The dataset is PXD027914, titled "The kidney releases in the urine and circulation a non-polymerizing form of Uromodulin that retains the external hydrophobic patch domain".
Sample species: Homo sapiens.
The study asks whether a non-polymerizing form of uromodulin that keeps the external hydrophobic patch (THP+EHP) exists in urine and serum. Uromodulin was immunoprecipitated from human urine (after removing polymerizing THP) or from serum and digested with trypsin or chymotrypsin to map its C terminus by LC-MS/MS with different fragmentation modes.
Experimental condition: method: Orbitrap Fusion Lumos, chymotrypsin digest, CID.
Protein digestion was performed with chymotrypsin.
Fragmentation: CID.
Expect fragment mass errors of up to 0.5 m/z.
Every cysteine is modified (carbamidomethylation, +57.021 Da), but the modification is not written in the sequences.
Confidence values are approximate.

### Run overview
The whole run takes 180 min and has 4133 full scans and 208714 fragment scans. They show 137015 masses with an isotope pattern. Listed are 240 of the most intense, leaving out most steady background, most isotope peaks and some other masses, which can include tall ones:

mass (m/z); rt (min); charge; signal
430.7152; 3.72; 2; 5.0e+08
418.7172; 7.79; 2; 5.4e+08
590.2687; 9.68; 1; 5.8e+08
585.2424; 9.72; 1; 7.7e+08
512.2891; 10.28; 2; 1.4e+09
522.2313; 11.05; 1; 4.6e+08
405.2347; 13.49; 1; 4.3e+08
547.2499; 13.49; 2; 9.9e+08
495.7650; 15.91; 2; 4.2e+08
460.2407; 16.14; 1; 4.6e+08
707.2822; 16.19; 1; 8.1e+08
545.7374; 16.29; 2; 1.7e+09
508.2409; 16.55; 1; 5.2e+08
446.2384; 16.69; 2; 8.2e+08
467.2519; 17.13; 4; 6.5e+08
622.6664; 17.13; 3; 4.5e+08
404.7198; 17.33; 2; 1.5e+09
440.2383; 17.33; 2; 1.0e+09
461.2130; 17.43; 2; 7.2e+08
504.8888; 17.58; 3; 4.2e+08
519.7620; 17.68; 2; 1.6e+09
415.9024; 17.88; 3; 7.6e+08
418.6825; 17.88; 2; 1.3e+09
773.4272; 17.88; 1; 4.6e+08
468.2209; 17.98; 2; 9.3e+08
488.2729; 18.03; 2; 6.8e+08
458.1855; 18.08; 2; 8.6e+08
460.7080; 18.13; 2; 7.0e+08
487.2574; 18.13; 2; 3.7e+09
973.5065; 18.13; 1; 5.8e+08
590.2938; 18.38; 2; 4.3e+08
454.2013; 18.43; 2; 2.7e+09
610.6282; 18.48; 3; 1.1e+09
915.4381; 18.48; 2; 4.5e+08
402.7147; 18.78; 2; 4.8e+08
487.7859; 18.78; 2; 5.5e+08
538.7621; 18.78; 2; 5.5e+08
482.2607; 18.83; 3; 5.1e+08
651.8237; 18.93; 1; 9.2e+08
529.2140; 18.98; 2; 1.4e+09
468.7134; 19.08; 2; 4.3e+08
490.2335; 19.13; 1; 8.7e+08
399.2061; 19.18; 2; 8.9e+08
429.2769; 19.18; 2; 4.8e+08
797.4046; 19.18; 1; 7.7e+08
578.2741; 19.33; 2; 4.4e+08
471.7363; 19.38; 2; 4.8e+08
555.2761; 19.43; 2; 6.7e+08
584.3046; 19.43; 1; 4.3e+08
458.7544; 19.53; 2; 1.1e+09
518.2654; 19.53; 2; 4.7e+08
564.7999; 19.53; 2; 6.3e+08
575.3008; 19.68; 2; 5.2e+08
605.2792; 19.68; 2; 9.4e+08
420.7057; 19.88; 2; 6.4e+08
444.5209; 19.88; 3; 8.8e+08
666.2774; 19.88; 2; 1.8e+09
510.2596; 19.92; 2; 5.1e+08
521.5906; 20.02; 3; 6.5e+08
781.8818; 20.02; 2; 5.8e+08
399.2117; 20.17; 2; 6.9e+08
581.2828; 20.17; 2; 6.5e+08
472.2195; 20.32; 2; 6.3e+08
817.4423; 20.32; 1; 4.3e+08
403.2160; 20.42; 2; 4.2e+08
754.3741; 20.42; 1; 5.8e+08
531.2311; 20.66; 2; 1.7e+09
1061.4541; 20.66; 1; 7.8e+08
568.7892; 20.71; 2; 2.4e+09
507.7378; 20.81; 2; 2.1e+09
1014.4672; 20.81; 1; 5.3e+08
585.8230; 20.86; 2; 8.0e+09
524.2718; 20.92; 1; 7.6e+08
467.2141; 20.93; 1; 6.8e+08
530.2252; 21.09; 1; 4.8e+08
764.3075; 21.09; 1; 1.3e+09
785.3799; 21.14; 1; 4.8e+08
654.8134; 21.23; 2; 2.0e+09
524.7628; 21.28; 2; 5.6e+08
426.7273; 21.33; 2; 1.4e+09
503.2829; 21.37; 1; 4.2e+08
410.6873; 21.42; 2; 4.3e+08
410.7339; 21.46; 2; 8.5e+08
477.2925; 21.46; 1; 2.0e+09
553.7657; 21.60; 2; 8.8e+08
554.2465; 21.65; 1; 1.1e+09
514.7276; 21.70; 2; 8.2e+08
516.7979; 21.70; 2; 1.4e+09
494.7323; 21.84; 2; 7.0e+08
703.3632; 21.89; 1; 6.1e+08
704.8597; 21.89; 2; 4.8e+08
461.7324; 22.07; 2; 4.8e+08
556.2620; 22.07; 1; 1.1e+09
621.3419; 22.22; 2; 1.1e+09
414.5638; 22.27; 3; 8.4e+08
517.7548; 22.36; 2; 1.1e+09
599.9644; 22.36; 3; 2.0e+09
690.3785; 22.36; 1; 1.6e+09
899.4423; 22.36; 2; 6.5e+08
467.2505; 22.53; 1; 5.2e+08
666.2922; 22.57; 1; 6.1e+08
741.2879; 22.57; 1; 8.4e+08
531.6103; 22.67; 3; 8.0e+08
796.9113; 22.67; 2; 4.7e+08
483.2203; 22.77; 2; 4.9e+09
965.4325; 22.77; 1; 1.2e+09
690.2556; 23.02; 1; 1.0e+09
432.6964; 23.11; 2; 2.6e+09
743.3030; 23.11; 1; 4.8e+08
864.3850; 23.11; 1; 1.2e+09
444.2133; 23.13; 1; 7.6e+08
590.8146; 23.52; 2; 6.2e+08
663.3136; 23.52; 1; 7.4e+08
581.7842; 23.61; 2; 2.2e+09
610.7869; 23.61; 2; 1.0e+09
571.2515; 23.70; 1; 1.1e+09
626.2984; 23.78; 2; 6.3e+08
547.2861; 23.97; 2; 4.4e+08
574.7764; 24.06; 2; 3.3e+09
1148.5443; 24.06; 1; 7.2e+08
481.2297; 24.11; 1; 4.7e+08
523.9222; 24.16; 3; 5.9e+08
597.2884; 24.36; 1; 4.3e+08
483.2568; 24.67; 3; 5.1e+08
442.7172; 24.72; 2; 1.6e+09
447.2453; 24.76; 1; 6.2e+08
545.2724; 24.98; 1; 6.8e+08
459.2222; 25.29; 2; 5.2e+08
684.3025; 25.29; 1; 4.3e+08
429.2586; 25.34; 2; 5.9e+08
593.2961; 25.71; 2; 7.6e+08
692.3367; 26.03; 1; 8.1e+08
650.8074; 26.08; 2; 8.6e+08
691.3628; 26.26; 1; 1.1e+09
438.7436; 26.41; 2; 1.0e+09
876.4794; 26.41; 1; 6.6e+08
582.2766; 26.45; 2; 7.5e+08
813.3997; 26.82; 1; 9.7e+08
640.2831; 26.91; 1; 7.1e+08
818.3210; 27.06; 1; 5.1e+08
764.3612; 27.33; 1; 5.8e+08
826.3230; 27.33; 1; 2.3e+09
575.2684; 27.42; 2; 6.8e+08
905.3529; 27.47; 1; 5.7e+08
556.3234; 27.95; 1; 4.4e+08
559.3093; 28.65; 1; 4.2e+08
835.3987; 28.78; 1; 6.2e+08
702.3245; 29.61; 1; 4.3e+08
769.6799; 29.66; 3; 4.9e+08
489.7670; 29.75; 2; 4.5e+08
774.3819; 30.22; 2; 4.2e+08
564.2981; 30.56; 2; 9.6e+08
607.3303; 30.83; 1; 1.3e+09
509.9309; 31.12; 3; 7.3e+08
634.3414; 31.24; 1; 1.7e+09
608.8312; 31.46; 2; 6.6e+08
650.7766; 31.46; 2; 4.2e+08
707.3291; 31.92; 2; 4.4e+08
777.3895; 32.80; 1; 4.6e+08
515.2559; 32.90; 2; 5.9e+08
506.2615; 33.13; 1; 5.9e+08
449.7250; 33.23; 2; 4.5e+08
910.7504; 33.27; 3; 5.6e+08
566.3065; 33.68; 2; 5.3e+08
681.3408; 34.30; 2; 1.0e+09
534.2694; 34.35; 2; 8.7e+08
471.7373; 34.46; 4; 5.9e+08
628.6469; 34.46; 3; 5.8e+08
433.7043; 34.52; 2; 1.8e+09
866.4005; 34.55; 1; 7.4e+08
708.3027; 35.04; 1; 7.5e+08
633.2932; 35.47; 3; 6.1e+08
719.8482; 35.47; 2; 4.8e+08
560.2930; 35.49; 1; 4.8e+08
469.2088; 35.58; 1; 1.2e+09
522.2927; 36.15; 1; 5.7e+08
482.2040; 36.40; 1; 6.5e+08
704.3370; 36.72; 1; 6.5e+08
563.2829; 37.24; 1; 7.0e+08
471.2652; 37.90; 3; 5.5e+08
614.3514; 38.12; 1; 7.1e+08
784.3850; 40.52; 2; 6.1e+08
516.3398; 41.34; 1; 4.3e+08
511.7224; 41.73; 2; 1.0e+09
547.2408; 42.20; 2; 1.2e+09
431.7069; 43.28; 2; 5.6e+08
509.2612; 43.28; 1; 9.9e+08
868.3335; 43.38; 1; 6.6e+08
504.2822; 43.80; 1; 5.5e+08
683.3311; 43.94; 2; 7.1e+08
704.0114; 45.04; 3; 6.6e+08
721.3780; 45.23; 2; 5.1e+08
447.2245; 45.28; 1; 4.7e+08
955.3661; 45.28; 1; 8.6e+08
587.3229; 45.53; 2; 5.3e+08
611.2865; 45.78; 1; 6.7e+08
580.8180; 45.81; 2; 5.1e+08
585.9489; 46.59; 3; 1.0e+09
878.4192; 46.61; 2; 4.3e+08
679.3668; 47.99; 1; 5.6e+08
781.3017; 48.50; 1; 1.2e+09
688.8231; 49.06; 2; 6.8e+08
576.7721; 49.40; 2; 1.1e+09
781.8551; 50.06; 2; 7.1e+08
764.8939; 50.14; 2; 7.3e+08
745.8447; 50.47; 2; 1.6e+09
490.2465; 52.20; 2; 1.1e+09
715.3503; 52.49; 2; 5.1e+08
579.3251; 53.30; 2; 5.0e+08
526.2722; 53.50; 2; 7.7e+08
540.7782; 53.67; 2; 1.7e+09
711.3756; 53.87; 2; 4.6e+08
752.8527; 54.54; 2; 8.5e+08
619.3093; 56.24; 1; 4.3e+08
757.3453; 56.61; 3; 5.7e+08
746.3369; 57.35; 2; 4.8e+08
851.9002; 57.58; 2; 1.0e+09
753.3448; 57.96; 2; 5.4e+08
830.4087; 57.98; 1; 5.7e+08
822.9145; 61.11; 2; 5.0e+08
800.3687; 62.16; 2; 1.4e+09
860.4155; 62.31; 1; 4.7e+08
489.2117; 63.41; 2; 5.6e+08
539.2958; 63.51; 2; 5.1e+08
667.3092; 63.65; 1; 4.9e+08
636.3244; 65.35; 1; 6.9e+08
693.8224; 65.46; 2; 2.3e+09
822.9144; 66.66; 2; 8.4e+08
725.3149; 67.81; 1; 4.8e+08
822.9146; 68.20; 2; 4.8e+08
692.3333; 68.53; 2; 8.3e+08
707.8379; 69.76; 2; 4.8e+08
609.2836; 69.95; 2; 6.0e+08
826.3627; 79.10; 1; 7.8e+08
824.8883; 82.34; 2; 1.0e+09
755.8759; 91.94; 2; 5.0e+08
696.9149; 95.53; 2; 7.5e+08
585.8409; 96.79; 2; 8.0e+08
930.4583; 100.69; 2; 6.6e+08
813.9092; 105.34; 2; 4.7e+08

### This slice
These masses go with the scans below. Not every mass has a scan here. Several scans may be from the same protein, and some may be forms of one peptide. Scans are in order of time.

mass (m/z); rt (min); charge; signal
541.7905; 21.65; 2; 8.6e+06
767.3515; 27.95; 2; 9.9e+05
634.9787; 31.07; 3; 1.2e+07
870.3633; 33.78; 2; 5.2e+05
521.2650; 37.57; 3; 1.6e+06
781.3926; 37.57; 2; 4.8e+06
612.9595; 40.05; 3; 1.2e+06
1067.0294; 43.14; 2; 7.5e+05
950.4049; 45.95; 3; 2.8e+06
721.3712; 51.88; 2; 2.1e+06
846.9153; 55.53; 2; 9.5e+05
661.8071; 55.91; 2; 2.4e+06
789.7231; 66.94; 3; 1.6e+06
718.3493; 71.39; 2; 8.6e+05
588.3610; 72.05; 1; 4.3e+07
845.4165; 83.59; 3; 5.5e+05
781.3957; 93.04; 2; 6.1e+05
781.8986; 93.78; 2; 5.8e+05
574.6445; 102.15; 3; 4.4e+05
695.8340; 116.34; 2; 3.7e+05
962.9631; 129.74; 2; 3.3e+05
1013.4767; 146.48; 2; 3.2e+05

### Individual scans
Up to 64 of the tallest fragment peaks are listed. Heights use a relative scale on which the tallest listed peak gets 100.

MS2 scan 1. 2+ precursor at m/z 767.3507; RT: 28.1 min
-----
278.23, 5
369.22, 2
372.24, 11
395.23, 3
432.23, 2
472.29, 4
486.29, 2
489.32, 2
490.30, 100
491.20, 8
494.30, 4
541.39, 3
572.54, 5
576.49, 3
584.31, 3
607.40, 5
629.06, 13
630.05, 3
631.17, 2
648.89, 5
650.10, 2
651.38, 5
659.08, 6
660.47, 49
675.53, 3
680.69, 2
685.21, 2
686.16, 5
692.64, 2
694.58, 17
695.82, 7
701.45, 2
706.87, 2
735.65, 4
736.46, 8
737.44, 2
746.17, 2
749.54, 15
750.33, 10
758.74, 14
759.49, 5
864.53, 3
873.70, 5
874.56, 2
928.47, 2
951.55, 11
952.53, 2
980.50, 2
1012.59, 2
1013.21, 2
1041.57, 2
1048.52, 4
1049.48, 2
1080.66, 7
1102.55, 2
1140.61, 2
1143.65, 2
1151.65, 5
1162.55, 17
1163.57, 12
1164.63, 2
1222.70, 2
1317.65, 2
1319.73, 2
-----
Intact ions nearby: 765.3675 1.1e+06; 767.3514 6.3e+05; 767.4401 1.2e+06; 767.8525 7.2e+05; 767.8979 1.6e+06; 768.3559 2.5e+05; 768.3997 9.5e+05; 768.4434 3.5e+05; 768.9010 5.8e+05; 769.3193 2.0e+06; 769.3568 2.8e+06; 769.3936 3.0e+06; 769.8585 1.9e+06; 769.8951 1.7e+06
Putative peptide: DHTLDHESLNPGAQ
Confidence: 99%
Ion assignments: {"372.24": "y4", "486.29": "y5", "694.58": "b13^2", "1048.52": "b9", "1162.55": "b10", "1163.57": "b10 M+1"}

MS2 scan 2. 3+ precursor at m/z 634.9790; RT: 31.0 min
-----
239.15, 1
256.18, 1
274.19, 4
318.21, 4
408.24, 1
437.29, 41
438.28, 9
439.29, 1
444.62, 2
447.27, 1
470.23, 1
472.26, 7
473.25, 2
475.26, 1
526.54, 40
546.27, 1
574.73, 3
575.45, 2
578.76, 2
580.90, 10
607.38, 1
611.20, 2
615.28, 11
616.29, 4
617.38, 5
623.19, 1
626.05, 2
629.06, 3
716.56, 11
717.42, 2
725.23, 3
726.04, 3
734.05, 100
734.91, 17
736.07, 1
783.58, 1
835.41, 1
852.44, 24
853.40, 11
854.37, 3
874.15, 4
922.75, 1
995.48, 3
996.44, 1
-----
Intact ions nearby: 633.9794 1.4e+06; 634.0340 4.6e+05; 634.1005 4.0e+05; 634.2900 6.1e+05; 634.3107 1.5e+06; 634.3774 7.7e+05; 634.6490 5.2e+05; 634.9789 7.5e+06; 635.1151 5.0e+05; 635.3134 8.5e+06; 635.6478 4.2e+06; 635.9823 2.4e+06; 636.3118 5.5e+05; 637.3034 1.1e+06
Putative peptide: RWEPPADTGGRQDVRY
Confidence: 90%
Ion assignments: {"437.29": "y3", "438.28": "y3 M+1", "472.26": "b3", "473.25": "b3 M+1", "526.54": "y9^2", "629.06": "precursor-H2O^3", "716.56": "y13^2", "734.05": "b13^2", "852.44": "b7", "853.40": "b7 M+1", "874.15": "y15^2"}

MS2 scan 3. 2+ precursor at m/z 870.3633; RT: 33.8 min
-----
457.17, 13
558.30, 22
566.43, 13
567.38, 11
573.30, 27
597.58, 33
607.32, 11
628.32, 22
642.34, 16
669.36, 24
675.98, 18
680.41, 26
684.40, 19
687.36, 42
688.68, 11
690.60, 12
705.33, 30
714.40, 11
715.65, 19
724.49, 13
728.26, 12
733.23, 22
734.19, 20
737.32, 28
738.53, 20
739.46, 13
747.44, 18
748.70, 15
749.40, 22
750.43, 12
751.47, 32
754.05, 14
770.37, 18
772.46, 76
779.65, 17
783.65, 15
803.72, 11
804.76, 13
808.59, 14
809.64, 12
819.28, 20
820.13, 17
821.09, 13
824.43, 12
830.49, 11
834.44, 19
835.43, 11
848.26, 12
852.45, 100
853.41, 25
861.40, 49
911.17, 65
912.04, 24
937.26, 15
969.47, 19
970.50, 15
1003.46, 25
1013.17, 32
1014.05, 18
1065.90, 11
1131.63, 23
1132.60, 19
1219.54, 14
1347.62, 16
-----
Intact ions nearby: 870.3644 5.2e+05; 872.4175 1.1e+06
Putative peptide: TCPQQSTAESEGATIC
Confidence: 25%
Ion assignments: {"684.40": "b6-H2O", "737.32": "y7", "861.40": "precursor-H2O^2", "937.26": "y9", "1003.46": "b9", "1219.54": "b11", "1347.62": "b13"}

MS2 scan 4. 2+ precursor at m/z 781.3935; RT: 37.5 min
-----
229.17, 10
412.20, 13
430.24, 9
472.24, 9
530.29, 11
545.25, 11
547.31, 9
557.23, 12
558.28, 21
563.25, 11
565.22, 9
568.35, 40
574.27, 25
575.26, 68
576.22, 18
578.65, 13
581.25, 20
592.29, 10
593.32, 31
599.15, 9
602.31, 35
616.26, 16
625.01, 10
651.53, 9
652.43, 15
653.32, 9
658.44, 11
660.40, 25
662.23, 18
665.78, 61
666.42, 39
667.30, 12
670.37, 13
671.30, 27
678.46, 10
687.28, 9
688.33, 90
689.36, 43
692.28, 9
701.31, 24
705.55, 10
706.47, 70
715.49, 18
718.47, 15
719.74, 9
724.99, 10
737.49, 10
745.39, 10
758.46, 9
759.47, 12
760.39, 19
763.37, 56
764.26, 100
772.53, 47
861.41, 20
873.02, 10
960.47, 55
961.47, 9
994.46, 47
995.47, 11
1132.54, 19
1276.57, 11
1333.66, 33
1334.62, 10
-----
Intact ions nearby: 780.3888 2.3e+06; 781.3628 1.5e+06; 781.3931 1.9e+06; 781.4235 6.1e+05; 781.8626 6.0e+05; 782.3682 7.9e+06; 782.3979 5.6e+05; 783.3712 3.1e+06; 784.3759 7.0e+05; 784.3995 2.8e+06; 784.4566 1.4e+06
Putative peptide: TVRDCKSFPGGAGPL
Confidence: 99%
Ion assignments: {"229.17": "y2", "472.24": "b4", "568.35": "y7", "715.49": "y8", "760.39": "b6", "772.53": "precursor-H2O^2", "994.46": "b8", "995.47": "b8 M+1", "1276.57": "b12", "1333.66": "b13", "1334.62": "b13 M+1"}

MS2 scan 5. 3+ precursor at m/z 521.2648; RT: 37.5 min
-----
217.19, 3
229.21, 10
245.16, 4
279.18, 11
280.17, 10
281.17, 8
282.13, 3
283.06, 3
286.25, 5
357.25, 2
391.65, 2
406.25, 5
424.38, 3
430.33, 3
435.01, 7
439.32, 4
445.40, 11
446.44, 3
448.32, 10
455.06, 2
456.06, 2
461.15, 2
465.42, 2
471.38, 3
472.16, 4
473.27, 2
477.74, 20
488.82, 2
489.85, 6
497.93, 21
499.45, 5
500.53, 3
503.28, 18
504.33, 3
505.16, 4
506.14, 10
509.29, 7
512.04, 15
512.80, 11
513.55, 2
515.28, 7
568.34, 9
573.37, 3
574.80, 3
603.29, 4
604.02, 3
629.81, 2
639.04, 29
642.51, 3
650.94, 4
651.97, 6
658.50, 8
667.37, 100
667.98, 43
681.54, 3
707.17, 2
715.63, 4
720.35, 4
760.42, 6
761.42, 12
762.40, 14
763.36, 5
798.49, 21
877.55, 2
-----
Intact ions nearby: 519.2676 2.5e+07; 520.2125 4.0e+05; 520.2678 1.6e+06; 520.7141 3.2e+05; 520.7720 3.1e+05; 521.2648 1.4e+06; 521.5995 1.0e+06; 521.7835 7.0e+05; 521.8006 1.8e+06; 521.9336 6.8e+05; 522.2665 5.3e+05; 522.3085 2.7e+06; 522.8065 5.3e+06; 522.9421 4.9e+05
Same neutral mass as scan 4, at another charge and at about the same time. The peaks in common include that scan's b4, b6, y2 and y7.
Putative peptide: TVRDCKSFPGGAGPL
Confidence: 99%
Ion assignments: {"229.21": "y2", "286.25": "y3", "445.40": "b13^3", "471.38": "y6", "472.16": "b4", "477.74": "b14^3", "497.93": "b8^2", "568.34": "y7", "639.04": "b12^2", "667.37": "b13^2", "760.42": "b6"}

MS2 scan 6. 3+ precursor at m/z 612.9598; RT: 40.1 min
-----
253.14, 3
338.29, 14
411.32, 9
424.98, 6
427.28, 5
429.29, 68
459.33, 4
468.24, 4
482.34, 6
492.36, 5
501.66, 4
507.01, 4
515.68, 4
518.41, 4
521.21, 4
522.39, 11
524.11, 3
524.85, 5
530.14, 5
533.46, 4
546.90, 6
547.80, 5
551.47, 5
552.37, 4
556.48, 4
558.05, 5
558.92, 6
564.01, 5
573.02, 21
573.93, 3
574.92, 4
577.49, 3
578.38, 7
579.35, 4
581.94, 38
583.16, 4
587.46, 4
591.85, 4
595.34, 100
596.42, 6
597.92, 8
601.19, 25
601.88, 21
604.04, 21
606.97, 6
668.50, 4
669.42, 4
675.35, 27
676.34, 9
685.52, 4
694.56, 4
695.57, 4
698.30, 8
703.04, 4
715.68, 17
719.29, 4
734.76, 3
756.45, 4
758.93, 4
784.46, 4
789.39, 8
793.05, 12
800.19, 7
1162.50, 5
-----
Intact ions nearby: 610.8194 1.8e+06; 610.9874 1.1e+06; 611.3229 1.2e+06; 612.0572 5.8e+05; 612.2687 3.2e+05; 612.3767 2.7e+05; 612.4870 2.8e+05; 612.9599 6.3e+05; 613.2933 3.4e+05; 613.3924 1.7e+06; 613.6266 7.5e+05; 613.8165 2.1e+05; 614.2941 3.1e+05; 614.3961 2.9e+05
Relative to scan 1, the neutral mass is about 303.17 Da heavier. Recurring here: that scan's b10 and b13^2. Shifted by that mass: scan 1's y4 to 675.35 (y6 here), y5 to 789.39 (y7 here).
Putative peptide: DHTLDHESLNPGAQRF
Confidence: 99%
Ion assignments: {"253.14": "b2", "338.29": "y6^2", "468.24": "b8^2", "521.21": "y4", "524.85": "b9^2", "573.02": "b10-H2O^2", "578.38": "y5", "581.94": "b10^2", "675.35": "y6", "676.34": "y6 M+1", "694.56": "b13^2", "719.29": "b6", "789.39": "y7", "793.05": "y14^2", "1162.50": "b10"}

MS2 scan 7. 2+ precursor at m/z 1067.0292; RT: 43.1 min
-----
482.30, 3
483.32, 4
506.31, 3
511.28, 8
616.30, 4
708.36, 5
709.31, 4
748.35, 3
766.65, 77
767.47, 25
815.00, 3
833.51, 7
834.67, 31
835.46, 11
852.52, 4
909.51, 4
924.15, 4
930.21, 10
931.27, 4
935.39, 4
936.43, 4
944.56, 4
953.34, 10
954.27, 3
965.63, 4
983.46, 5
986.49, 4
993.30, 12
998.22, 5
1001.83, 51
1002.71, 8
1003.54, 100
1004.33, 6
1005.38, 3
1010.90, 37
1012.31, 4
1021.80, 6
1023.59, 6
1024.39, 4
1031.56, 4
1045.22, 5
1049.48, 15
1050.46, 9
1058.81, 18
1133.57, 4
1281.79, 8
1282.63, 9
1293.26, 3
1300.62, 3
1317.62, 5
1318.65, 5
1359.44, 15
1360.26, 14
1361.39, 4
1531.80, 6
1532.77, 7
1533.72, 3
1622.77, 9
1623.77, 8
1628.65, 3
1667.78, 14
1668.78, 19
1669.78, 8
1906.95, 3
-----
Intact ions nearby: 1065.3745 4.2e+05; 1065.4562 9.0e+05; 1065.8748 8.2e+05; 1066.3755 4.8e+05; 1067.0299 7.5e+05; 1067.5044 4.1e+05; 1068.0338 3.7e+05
Putative peptide: RAPGEGPQVACTGPPSAPRN[Deamidated]L
Confidence: 75%
Ion assignments: {"511.28": "b5", "834.67": "y8-H2O", "852.52": "y8", "909.51": "y9", "953.34": "y19^2", "1001.83": "b20^2", "1010.90": "y10", "1281.79": "b13", "1622.77": "y16", "1623.77": "y16 M+1"}

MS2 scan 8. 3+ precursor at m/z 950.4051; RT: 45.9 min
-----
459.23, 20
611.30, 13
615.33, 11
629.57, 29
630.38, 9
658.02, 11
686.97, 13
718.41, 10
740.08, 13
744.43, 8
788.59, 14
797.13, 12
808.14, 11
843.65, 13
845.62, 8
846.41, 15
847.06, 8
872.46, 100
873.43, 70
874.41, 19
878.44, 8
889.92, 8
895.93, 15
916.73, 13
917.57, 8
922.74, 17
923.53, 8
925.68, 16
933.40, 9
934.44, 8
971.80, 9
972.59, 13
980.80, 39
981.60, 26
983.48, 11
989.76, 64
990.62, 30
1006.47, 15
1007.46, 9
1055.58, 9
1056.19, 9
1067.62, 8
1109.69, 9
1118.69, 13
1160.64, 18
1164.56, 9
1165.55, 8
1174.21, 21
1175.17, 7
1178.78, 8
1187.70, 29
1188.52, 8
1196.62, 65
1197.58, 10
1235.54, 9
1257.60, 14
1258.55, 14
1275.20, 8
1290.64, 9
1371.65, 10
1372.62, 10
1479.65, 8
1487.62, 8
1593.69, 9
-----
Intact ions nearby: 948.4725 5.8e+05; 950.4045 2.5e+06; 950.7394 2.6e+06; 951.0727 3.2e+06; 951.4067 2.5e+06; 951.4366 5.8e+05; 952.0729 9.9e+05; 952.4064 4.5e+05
Putative peptide: SVRCSQCQGTAQDGGPCQPCGVGVHF
Confidence: 99%
Ion assignments: {"459.23": "y4", "615.33": "y6", "629.57": "y11^2", "658.02": "y12^2", "718.41": "b6", "740.08": "b13^2", "797.13": "b15^2", "808.14": "y15^2", "843.65": "y16^2", "845.62": "b16^2", "872.46": "y8", "873.43": "y8 M+1", "878.44": "b7", "922.74": "y18^2", "925.68": "b17^2", "980.80": "b18-H2O^2 or b18-NH3^2", "983.48": "y9-NH3", "989.76": "b18^2", "1006.47": "b8", "1007.46": "b8 M+1", "1160.64": "y10", "1164.56": "b10", "1165.55": "b10 M+1", "1174.21": "y22^2", "1235.54": "b11", "1257.60": "y11", "1258.55": "y11 M+1", "1371.65": "y13"}

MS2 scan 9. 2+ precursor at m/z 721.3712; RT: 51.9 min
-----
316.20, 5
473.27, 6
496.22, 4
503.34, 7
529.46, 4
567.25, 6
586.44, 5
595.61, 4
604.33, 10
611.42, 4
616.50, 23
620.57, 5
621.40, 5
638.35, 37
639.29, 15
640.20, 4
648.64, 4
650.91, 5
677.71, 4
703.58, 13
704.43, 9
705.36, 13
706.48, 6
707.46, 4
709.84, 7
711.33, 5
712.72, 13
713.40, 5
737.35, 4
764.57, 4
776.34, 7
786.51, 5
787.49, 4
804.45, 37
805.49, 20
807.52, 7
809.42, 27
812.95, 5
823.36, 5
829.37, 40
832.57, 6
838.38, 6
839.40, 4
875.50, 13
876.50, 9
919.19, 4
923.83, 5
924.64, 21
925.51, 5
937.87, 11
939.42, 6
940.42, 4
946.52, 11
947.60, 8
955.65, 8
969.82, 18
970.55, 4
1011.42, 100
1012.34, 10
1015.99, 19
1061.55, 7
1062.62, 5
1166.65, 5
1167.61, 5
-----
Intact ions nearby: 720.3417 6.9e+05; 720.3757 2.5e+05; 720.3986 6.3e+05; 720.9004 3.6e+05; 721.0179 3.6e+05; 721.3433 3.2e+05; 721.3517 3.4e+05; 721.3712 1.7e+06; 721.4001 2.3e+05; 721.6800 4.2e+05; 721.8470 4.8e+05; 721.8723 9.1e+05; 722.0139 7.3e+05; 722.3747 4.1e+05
Putative peptide: FQKVTTVAADQSF
Confidence: 99%
Ion assignments: {"496.22": "y4", "503.34": "b4", "567.25": "y5", "604.33": "b5", "638.35": "y6", "639.29": "y6 M+1", "705.36": "b6", "706.48": "b6 M+1", "737.35": "y7", "786.51": "b7-H2O", "804.45": "b7", "805.49": "b7 M+1", "838.38": "y8", "839.40": "y8 M+1", "875.50": "b8", "876.50": "b8 M+1", "939.42": "y9", "940.42": "y9 M+1", "946.52": "b9", "947.60": "b9 M+1", "1061.55": "b10", "1062.62": "b10 M+1", "1166.65": "y11"}

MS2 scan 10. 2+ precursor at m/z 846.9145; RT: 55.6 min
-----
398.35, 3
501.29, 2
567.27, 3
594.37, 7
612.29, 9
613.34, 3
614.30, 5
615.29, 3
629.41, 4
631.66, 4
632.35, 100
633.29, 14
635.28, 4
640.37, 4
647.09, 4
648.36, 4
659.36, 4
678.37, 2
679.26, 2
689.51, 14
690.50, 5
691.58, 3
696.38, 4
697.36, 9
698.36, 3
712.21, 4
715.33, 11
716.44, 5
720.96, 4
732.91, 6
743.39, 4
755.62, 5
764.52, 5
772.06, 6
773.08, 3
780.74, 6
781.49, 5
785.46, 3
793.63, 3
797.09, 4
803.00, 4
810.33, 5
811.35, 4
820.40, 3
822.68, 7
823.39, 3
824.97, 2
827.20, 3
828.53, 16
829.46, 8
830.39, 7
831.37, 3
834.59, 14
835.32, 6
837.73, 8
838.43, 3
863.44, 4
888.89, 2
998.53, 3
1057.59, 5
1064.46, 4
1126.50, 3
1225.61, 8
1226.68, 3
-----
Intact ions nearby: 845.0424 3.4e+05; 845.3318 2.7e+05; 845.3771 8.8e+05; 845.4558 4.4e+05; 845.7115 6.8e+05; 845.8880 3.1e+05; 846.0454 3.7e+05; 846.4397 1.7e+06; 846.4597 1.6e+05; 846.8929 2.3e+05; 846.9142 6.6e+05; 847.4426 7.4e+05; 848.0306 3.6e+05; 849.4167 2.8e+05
Putative peptide: TREELGGSPAQVSGASF
Confidence: 99%
Ion assignments: {"567.27": "y6", "612.29": "b5-NH3", "613.34": "b5-NH3 M+1", "629.41": "b5", "678.37": "y7-NH3", "715.33": "a7", "743.39": "b7", "863.44": "y9", "998.53": "b10", "1064.46": "y12", "1126.50": "b11", "1225.61": "b12", "1226.68": "b12 M+1"}

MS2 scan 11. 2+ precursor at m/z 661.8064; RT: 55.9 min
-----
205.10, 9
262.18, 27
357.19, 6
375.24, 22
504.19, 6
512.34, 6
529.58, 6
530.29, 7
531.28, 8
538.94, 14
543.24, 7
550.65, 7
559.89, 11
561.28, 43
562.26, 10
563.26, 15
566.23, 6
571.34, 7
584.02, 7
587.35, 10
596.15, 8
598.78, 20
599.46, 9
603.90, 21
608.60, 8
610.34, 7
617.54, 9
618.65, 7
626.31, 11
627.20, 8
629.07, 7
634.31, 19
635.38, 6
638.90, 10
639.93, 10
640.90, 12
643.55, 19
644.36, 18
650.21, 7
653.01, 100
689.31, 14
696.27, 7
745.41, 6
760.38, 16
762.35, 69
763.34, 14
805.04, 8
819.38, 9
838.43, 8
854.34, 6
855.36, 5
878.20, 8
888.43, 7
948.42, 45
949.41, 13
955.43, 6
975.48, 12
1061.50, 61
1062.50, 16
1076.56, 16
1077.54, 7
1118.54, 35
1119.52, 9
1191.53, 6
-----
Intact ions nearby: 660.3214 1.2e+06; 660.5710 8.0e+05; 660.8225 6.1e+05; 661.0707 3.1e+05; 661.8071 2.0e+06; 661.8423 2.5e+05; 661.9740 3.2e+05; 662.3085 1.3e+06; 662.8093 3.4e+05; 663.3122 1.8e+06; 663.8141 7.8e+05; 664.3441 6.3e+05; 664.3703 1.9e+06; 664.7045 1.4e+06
Putative peptide: MDTSKAQGELGW
Confidence: 99%
Ion assignments: {"205.10": "y1", "262.18": "y2", "357.19": "y3-H2O", "375.24": "y3", "504.19": "y4", "531.28": "b10^2", "538.94": "y10^2", "543.24": "y5-H2O", "559.89": "b11^2", "561.28": "y5", "562.26": "y5 M+1", "563.26": "b5", "587.35": "y11-H2O^2", "634.31": "b6", "635.38": "b6 M+1", "653.01": "precursor-H2O^2", "689.31": "y6", "745.41": "b7-NH3", "760.38": "y7", "762.35": "b7", "763.34": "b7 M+1", "819.38": "b8", "888.43": "y8", "948.42": "b9", "949.41": "b9 M+1", "975.48": "y9", "1061.50": "b10", "1062.50": "b10 M+1", "1076.56": "y10", "1077.54": "y10 M+1", "1118.54": "b11", "1119.52": "b11 M+1", "1191.53": "y11"}

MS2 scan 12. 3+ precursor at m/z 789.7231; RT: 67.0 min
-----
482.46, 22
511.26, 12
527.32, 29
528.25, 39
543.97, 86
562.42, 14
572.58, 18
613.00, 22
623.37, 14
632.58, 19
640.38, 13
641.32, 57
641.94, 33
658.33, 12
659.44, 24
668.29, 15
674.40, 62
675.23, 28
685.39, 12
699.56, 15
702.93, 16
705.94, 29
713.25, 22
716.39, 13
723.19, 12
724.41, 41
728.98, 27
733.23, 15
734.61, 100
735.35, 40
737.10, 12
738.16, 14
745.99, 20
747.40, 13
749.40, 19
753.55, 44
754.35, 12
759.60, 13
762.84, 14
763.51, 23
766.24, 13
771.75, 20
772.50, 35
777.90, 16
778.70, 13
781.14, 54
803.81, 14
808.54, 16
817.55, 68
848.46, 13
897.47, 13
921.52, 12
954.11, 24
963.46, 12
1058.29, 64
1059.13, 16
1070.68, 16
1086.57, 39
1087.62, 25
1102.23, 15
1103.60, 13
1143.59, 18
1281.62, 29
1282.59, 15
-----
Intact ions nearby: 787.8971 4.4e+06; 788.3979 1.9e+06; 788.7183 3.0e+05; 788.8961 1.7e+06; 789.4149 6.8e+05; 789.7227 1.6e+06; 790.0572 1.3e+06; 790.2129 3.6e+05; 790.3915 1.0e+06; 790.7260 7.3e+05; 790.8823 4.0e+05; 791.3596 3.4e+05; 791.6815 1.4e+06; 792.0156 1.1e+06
Putative peptide: RAPGEGPQVACTGPPSAPRN[Deamidated]LSF
Confidence: 85%
Ion assignments: {"482.46": "b10^2", "511.26": "b5", "543.97": "y10^2", "562.42": "b11^2", "572.58": "y11^2", "613.00": "b12^2", "641.32": "b13^2", "702.93": "y13^2", "716.39": "y6-H2O", "734.61": "y6", "817.55": "b17^2", "963.46": "b10", "1058.29": "b21^2", "1070.68": "y21^2", "1086.57": "y10", "1087.62": "y10 M+1", "1143.59": "y11", "1281.62": "b13", "1282.59": "b13 M+1"}

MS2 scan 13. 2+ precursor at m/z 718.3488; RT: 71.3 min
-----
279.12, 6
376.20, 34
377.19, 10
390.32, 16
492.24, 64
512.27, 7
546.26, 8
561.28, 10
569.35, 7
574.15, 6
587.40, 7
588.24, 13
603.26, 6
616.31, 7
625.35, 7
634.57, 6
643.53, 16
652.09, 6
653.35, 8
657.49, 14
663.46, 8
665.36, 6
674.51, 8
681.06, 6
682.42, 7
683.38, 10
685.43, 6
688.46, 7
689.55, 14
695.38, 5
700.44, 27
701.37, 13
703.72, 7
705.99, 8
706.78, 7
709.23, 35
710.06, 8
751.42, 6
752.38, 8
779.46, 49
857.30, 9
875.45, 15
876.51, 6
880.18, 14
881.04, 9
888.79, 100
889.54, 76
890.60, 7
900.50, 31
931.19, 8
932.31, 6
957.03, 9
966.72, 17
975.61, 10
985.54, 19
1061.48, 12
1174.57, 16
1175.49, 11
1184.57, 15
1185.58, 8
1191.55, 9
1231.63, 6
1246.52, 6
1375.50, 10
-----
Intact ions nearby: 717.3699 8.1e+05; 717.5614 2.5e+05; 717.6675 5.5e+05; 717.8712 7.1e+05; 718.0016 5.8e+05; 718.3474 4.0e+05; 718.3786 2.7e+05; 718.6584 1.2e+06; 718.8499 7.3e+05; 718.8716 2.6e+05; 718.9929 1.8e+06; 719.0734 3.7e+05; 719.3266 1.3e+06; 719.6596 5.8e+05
Compared with scan 11, this peptide measures about 113.08 Da heavier. Recurring here: that scan's y5, y6, y8, y9 and y11. Moved by the same mass: that scan's b7 to 875.45 (b8 here), b9 to 1061.48 (b10 here), b10 to 1174.57 (b11 here), b11 to 1231.63 (b12 here).
Putative peptide: LMDTSKAQGELGW
Confidence: 99%
Ion assignments: {"561.28": "y5", "689.55": "y6", "709.23": "precursor-H2O^2", "875.45": "b8", "876.51": "b8 M+1", "888.79": "y8", "975.61": "y9", "1061.48": "b10", "1174.57": "b11", "1175.49": "b11 M+1", "1191.55": "y11", "1231.63": "b12"}

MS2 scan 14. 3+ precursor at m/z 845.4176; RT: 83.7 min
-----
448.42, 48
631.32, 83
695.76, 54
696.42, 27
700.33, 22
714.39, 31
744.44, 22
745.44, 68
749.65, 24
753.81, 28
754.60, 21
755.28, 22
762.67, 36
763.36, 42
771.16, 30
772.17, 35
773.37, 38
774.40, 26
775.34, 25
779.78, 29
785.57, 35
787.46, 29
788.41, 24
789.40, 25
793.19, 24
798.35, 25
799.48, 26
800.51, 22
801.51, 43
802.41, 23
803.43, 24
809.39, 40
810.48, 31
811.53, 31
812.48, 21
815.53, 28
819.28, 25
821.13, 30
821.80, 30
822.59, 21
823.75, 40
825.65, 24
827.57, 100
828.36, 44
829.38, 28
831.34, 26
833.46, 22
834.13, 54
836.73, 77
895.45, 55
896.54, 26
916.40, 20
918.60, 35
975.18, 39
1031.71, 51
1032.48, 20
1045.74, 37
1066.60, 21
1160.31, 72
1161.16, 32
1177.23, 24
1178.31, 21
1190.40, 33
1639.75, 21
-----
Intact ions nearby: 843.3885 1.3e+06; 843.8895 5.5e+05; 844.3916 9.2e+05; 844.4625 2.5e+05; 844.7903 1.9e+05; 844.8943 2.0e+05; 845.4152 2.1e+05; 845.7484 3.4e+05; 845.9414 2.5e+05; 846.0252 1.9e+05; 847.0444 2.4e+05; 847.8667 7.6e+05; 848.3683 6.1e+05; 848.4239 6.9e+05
Putative peptide: SQGSILLEHVAEMEDPSTGAARVH
Confidence: 90%
Ion assignments: {"448.42": "y9^2", "700.33": "y13^2", "753.81": "b14-H2O^2", "763.36": "b14^2", "785.57": "y15^2", "798.35": "y8", "895.45": "y9", "896.54": "y9 M+1", "918.60": "y17^2", "975.18": "y18^2", "1031.71": "y19^2", "1160.31": "y22^2", "1190.40": "b23^2", "1639.75": "b15"}

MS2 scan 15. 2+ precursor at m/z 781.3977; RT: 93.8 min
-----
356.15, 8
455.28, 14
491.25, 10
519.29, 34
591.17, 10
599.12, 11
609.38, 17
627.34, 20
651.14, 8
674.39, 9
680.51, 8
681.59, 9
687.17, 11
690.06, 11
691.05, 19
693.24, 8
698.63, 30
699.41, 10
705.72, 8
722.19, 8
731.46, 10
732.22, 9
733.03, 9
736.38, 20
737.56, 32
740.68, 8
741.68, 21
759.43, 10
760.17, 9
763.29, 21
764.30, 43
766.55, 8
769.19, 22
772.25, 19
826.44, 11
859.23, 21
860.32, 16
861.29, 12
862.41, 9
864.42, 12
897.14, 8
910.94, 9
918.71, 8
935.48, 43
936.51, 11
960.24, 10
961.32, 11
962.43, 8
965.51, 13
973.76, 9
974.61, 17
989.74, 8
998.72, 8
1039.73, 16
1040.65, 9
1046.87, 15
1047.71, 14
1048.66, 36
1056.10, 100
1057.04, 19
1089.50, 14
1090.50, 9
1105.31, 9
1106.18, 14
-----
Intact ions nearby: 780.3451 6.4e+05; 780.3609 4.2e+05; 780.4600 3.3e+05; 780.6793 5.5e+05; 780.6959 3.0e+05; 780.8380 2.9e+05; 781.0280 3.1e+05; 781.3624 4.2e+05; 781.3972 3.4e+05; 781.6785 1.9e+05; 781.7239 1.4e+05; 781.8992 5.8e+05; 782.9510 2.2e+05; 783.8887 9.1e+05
Putative peptide: SIPETVAQGSGQQLF
Confidence: 50%
Ion assignments: {"609.38": "b6-H2O", "627.34": "b6", "736.38": "y7", "826.44": "b8", "864.42": "y8", "935.48": "y9", "936.51": "y9 M+1"}

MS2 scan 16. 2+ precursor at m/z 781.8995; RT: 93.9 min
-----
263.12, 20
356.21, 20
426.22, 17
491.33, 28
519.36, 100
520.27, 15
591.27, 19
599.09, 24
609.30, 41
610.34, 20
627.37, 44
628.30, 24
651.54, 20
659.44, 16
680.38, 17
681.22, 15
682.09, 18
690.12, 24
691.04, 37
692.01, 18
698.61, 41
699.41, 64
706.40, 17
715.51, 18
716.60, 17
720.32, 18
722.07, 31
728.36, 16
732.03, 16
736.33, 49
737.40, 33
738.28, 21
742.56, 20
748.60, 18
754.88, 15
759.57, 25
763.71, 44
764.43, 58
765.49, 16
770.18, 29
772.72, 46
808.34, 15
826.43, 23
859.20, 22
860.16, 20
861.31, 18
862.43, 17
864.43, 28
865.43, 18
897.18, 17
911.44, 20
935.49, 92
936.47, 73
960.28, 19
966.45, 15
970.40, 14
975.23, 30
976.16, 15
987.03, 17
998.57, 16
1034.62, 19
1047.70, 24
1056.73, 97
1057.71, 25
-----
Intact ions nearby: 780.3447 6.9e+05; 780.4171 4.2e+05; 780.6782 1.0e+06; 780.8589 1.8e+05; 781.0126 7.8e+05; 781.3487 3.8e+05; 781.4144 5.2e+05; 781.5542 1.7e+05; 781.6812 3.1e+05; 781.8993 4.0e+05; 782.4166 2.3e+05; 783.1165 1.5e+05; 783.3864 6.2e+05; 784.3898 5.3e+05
Putative peptide: SIPETVAQGSGQQLF selected as M+1
Confidence: 90%
Ion assignments: {"609.30": "b6-H2O", "610.34": "b6-H2O M+1", "627.37": "b6", "680.38": "b7-H2O", "736.33": "y7", "772.72": "precursor-H2O^2", "826.43": "b8", "864.43": "y8", "935.49": "y9", "1034.62": "y10"}

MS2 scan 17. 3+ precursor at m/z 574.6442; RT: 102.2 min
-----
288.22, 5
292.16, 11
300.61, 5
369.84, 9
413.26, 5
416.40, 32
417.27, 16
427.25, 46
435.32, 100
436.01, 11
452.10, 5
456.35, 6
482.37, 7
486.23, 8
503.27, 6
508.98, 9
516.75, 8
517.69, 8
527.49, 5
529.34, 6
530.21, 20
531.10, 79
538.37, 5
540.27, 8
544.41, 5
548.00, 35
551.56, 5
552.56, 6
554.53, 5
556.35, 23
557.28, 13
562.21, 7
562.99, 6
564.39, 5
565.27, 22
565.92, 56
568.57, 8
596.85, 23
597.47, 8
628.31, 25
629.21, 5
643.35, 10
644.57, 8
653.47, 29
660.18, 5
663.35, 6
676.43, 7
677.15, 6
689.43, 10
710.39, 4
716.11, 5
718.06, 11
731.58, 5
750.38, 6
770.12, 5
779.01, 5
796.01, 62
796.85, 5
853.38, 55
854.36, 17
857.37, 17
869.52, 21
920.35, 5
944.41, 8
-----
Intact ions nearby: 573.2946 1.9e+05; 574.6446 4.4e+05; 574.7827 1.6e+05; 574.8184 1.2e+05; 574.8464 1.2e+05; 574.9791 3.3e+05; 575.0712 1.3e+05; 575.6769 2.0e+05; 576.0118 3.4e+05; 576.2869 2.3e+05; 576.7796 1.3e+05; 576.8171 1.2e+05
Putative peptide: N[Deamidated]GERAVPGAPELLERL
Confidence: 95%
Ion assignments: {"288.22": "y2", "417.27": "y3", "427.25": "b9^2", "435.32": "y7^2", "529.34": "b5", "530.21": "y4", "531.10": "b15^3 or b11-H2O^2", "540.27": "b11^2", "548.00": "y10^2", "596.85": "b12^2", "628.31": "b6", "629.21": "b6 M+1", "643.35": "y5", "653.47": "b13^2", "718.06": "b14^2", "796.01": "b15^2", "853.38": "b9", "854.36": "b9 M+1", "869.52": "y7"}

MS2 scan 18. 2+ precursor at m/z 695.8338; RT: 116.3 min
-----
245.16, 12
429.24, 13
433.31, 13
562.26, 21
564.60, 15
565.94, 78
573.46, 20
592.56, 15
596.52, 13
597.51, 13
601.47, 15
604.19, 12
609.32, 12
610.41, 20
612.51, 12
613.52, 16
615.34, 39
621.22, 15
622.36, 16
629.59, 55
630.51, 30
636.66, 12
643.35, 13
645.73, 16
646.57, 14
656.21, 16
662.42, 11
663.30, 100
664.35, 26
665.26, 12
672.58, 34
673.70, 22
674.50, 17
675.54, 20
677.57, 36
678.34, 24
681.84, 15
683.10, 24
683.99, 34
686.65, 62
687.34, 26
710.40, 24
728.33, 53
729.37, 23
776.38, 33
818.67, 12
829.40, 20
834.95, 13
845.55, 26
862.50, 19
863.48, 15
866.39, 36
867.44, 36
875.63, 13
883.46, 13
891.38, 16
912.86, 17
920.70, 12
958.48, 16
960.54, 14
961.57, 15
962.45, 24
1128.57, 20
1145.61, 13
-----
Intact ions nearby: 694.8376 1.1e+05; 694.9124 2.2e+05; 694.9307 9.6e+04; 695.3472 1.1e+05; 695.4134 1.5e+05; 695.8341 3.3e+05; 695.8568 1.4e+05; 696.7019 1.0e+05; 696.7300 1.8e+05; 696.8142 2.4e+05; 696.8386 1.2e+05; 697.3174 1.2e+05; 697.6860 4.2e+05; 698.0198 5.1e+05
Putative peptide: VESIADLTEGLED
Confidence: 99%
Ion assignments: {"429.24": "b4", "433.31": "y4", "562.26": "y5", "615.34": "b6", "663.30": "y6", "664.35": "y6 M+1", "686.65": "precursor-H2O^2", "710.40": "b7-H2O", "728.33": "b7", "729.37": "b7 M+1", "776.38": "y7", "829.40": "b8", "891.38": "y8", "958.48": "b9", "962.45": "y9", "1128.57": "b11"}

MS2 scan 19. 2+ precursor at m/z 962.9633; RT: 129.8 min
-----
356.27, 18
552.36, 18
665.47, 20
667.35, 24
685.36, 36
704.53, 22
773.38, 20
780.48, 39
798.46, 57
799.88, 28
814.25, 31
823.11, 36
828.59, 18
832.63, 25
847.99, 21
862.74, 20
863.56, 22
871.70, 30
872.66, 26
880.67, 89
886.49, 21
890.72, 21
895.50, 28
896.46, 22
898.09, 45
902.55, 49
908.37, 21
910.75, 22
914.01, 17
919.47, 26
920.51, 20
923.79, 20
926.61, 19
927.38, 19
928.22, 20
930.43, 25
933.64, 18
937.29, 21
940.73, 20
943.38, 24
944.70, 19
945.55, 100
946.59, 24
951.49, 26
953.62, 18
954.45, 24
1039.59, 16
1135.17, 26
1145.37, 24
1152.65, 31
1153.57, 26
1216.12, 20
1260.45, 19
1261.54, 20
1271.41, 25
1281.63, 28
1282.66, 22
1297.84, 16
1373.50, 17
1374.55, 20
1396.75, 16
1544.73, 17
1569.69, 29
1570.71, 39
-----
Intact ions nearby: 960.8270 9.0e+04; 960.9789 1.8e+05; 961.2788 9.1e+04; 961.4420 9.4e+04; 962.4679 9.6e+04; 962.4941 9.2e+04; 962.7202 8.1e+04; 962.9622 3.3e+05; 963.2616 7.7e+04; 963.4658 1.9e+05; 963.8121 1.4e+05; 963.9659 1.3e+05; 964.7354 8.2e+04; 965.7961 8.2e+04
Putative peptide: KQVPVLDDGSLEDFTDF
Confidence: 99%
Ion assignments: {"356.27": "b3", "552.36": "b5", "665.47": "b6", "773.38": "y6", "780.48": "b7", "823.11": "b15^2", "880.67": "b16^2", "886.49": "y7", "895.50": "b8", "1039.59": "b10", "1145.37": "y10", "1152.65": "b11", "1153.57": "b11 M+1", "1260.45": "y11", "1281.63": "b12", "1282.66": "b12 M+1", "1373.50": "y12", "1396.75": "b13", "1569.69": "y14"}

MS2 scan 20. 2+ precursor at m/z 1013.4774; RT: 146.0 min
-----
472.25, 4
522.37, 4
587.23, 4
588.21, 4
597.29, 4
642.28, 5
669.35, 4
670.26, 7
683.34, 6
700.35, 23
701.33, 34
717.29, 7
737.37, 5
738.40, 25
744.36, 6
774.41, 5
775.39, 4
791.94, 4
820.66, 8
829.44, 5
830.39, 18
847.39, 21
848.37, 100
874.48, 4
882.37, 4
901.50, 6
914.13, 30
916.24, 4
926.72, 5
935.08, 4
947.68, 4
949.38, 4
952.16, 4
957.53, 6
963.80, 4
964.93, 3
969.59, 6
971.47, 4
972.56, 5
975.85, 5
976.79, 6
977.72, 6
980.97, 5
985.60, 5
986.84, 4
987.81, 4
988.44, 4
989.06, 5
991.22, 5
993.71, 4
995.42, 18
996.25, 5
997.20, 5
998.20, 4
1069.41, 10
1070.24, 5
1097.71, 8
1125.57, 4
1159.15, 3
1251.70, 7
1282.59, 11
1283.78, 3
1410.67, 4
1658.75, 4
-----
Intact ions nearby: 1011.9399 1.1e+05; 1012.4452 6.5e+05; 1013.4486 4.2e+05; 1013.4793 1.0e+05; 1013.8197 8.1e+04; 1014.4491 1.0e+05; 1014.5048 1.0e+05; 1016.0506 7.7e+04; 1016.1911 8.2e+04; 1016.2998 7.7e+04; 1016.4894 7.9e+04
Putative peptide: VVVDVSQDDPEVQFTWY
Confidence: 90%
Ion assignments: {"744.36": "y5", "957.53": "b9", "972.56": "y7", "1069.41": "y8", "1070.24": "y8 M+1", "1282.59": "b12", "1283.78": "b12 M+1", "1658.75": "b15"}

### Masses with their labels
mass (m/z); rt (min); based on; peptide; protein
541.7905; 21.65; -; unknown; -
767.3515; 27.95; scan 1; DHTLDHESLNPGAQ; HK3
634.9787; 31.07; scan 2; RWEPPADTGGRQDVRY; EPHA1
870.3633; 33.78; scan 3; TCPQQSTAESEGATIC (only a guess); EPHA1, if the peptide is right
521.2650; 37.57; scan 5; TVRDCKSFPGGAGPL; EPHA1
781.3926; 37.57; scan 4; TVRDCKSFPGGAGPL; EPHA1
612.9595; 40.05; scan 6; DHTLDHESLNPGAQRF; HK3
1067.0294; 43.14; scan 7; RAPGEGPQVACTGPPSAPRN[Deamidated]L (uncertain); EPHA1, if the peptide is right
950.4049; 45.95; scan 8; SVRCSQCQGTAQDGGPCQPCGVGVHF; EPHA1
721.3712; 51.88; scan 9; FQKVTTVAADQSF; EPHA1
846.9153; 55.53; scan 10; TREELGGSPAQVSGASF; TAPBPL
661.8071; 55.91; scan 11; MDTSKAQGELGW; EPHA1
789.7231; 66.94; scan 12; RAPGEGPQVACTGPPSAPRN[Deamidated]LSF; EPHA1
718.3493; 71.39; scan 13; LMDTSKAQGELGW; EPHA1
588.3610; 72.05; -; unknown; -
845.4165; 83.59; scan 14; SQGSILLEHVAEMEDPSTGAARVH; HK3
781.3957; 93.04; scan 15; SIPETVAQGSGQQLF (only a guess); HK3, if the peptide is right
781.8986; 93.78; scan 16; SIPETVAQGSGQQLF selected as M+1; HK3
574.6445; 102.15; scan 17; N[Deamidated]GERAVPGAPELLERL; PDXP
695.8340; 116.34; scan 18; VESIADLTEGLED; PDXP (or a close relative)
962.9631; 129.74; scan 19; KQVPVLDDGSLEDFTDF; TAPBPL
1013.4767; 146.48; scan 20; VVVDVSQDDPEVQFTWY; -

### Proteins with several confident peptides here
- Scans 1, 6, 14 and 16: 4 peptides of Hexokinase-3 (HK3, P52790). These scans cover residues 291-306, 343-366 and 567-581 of its 923 residues. Scan 15 may belong here too.
- Scans 2, 4, 5, 8, 9, 11, 12 and 13: 7 peptides of Ephrin type-A receptor 1 (EPHA1, P21709). These scans cover residues 30-42, 102-116, 142-154, 319-341 and 351-392 of its 976 residues. Scans 3 and 7 may belong here too.
- Scans 10 and 19: 2 peptides of Tapasin-related protein (TAPBPL, Q9BX59). These scans cover residues 65-81 and 336-352 of its 468 residues.
- Scans 17 and 18: 2 peptides of Chronophin (PDXP, Q96GD0). These scans cover residues 32-47 and 284-296 of its 296 residues. 1 of the peptides could also come from a close relative.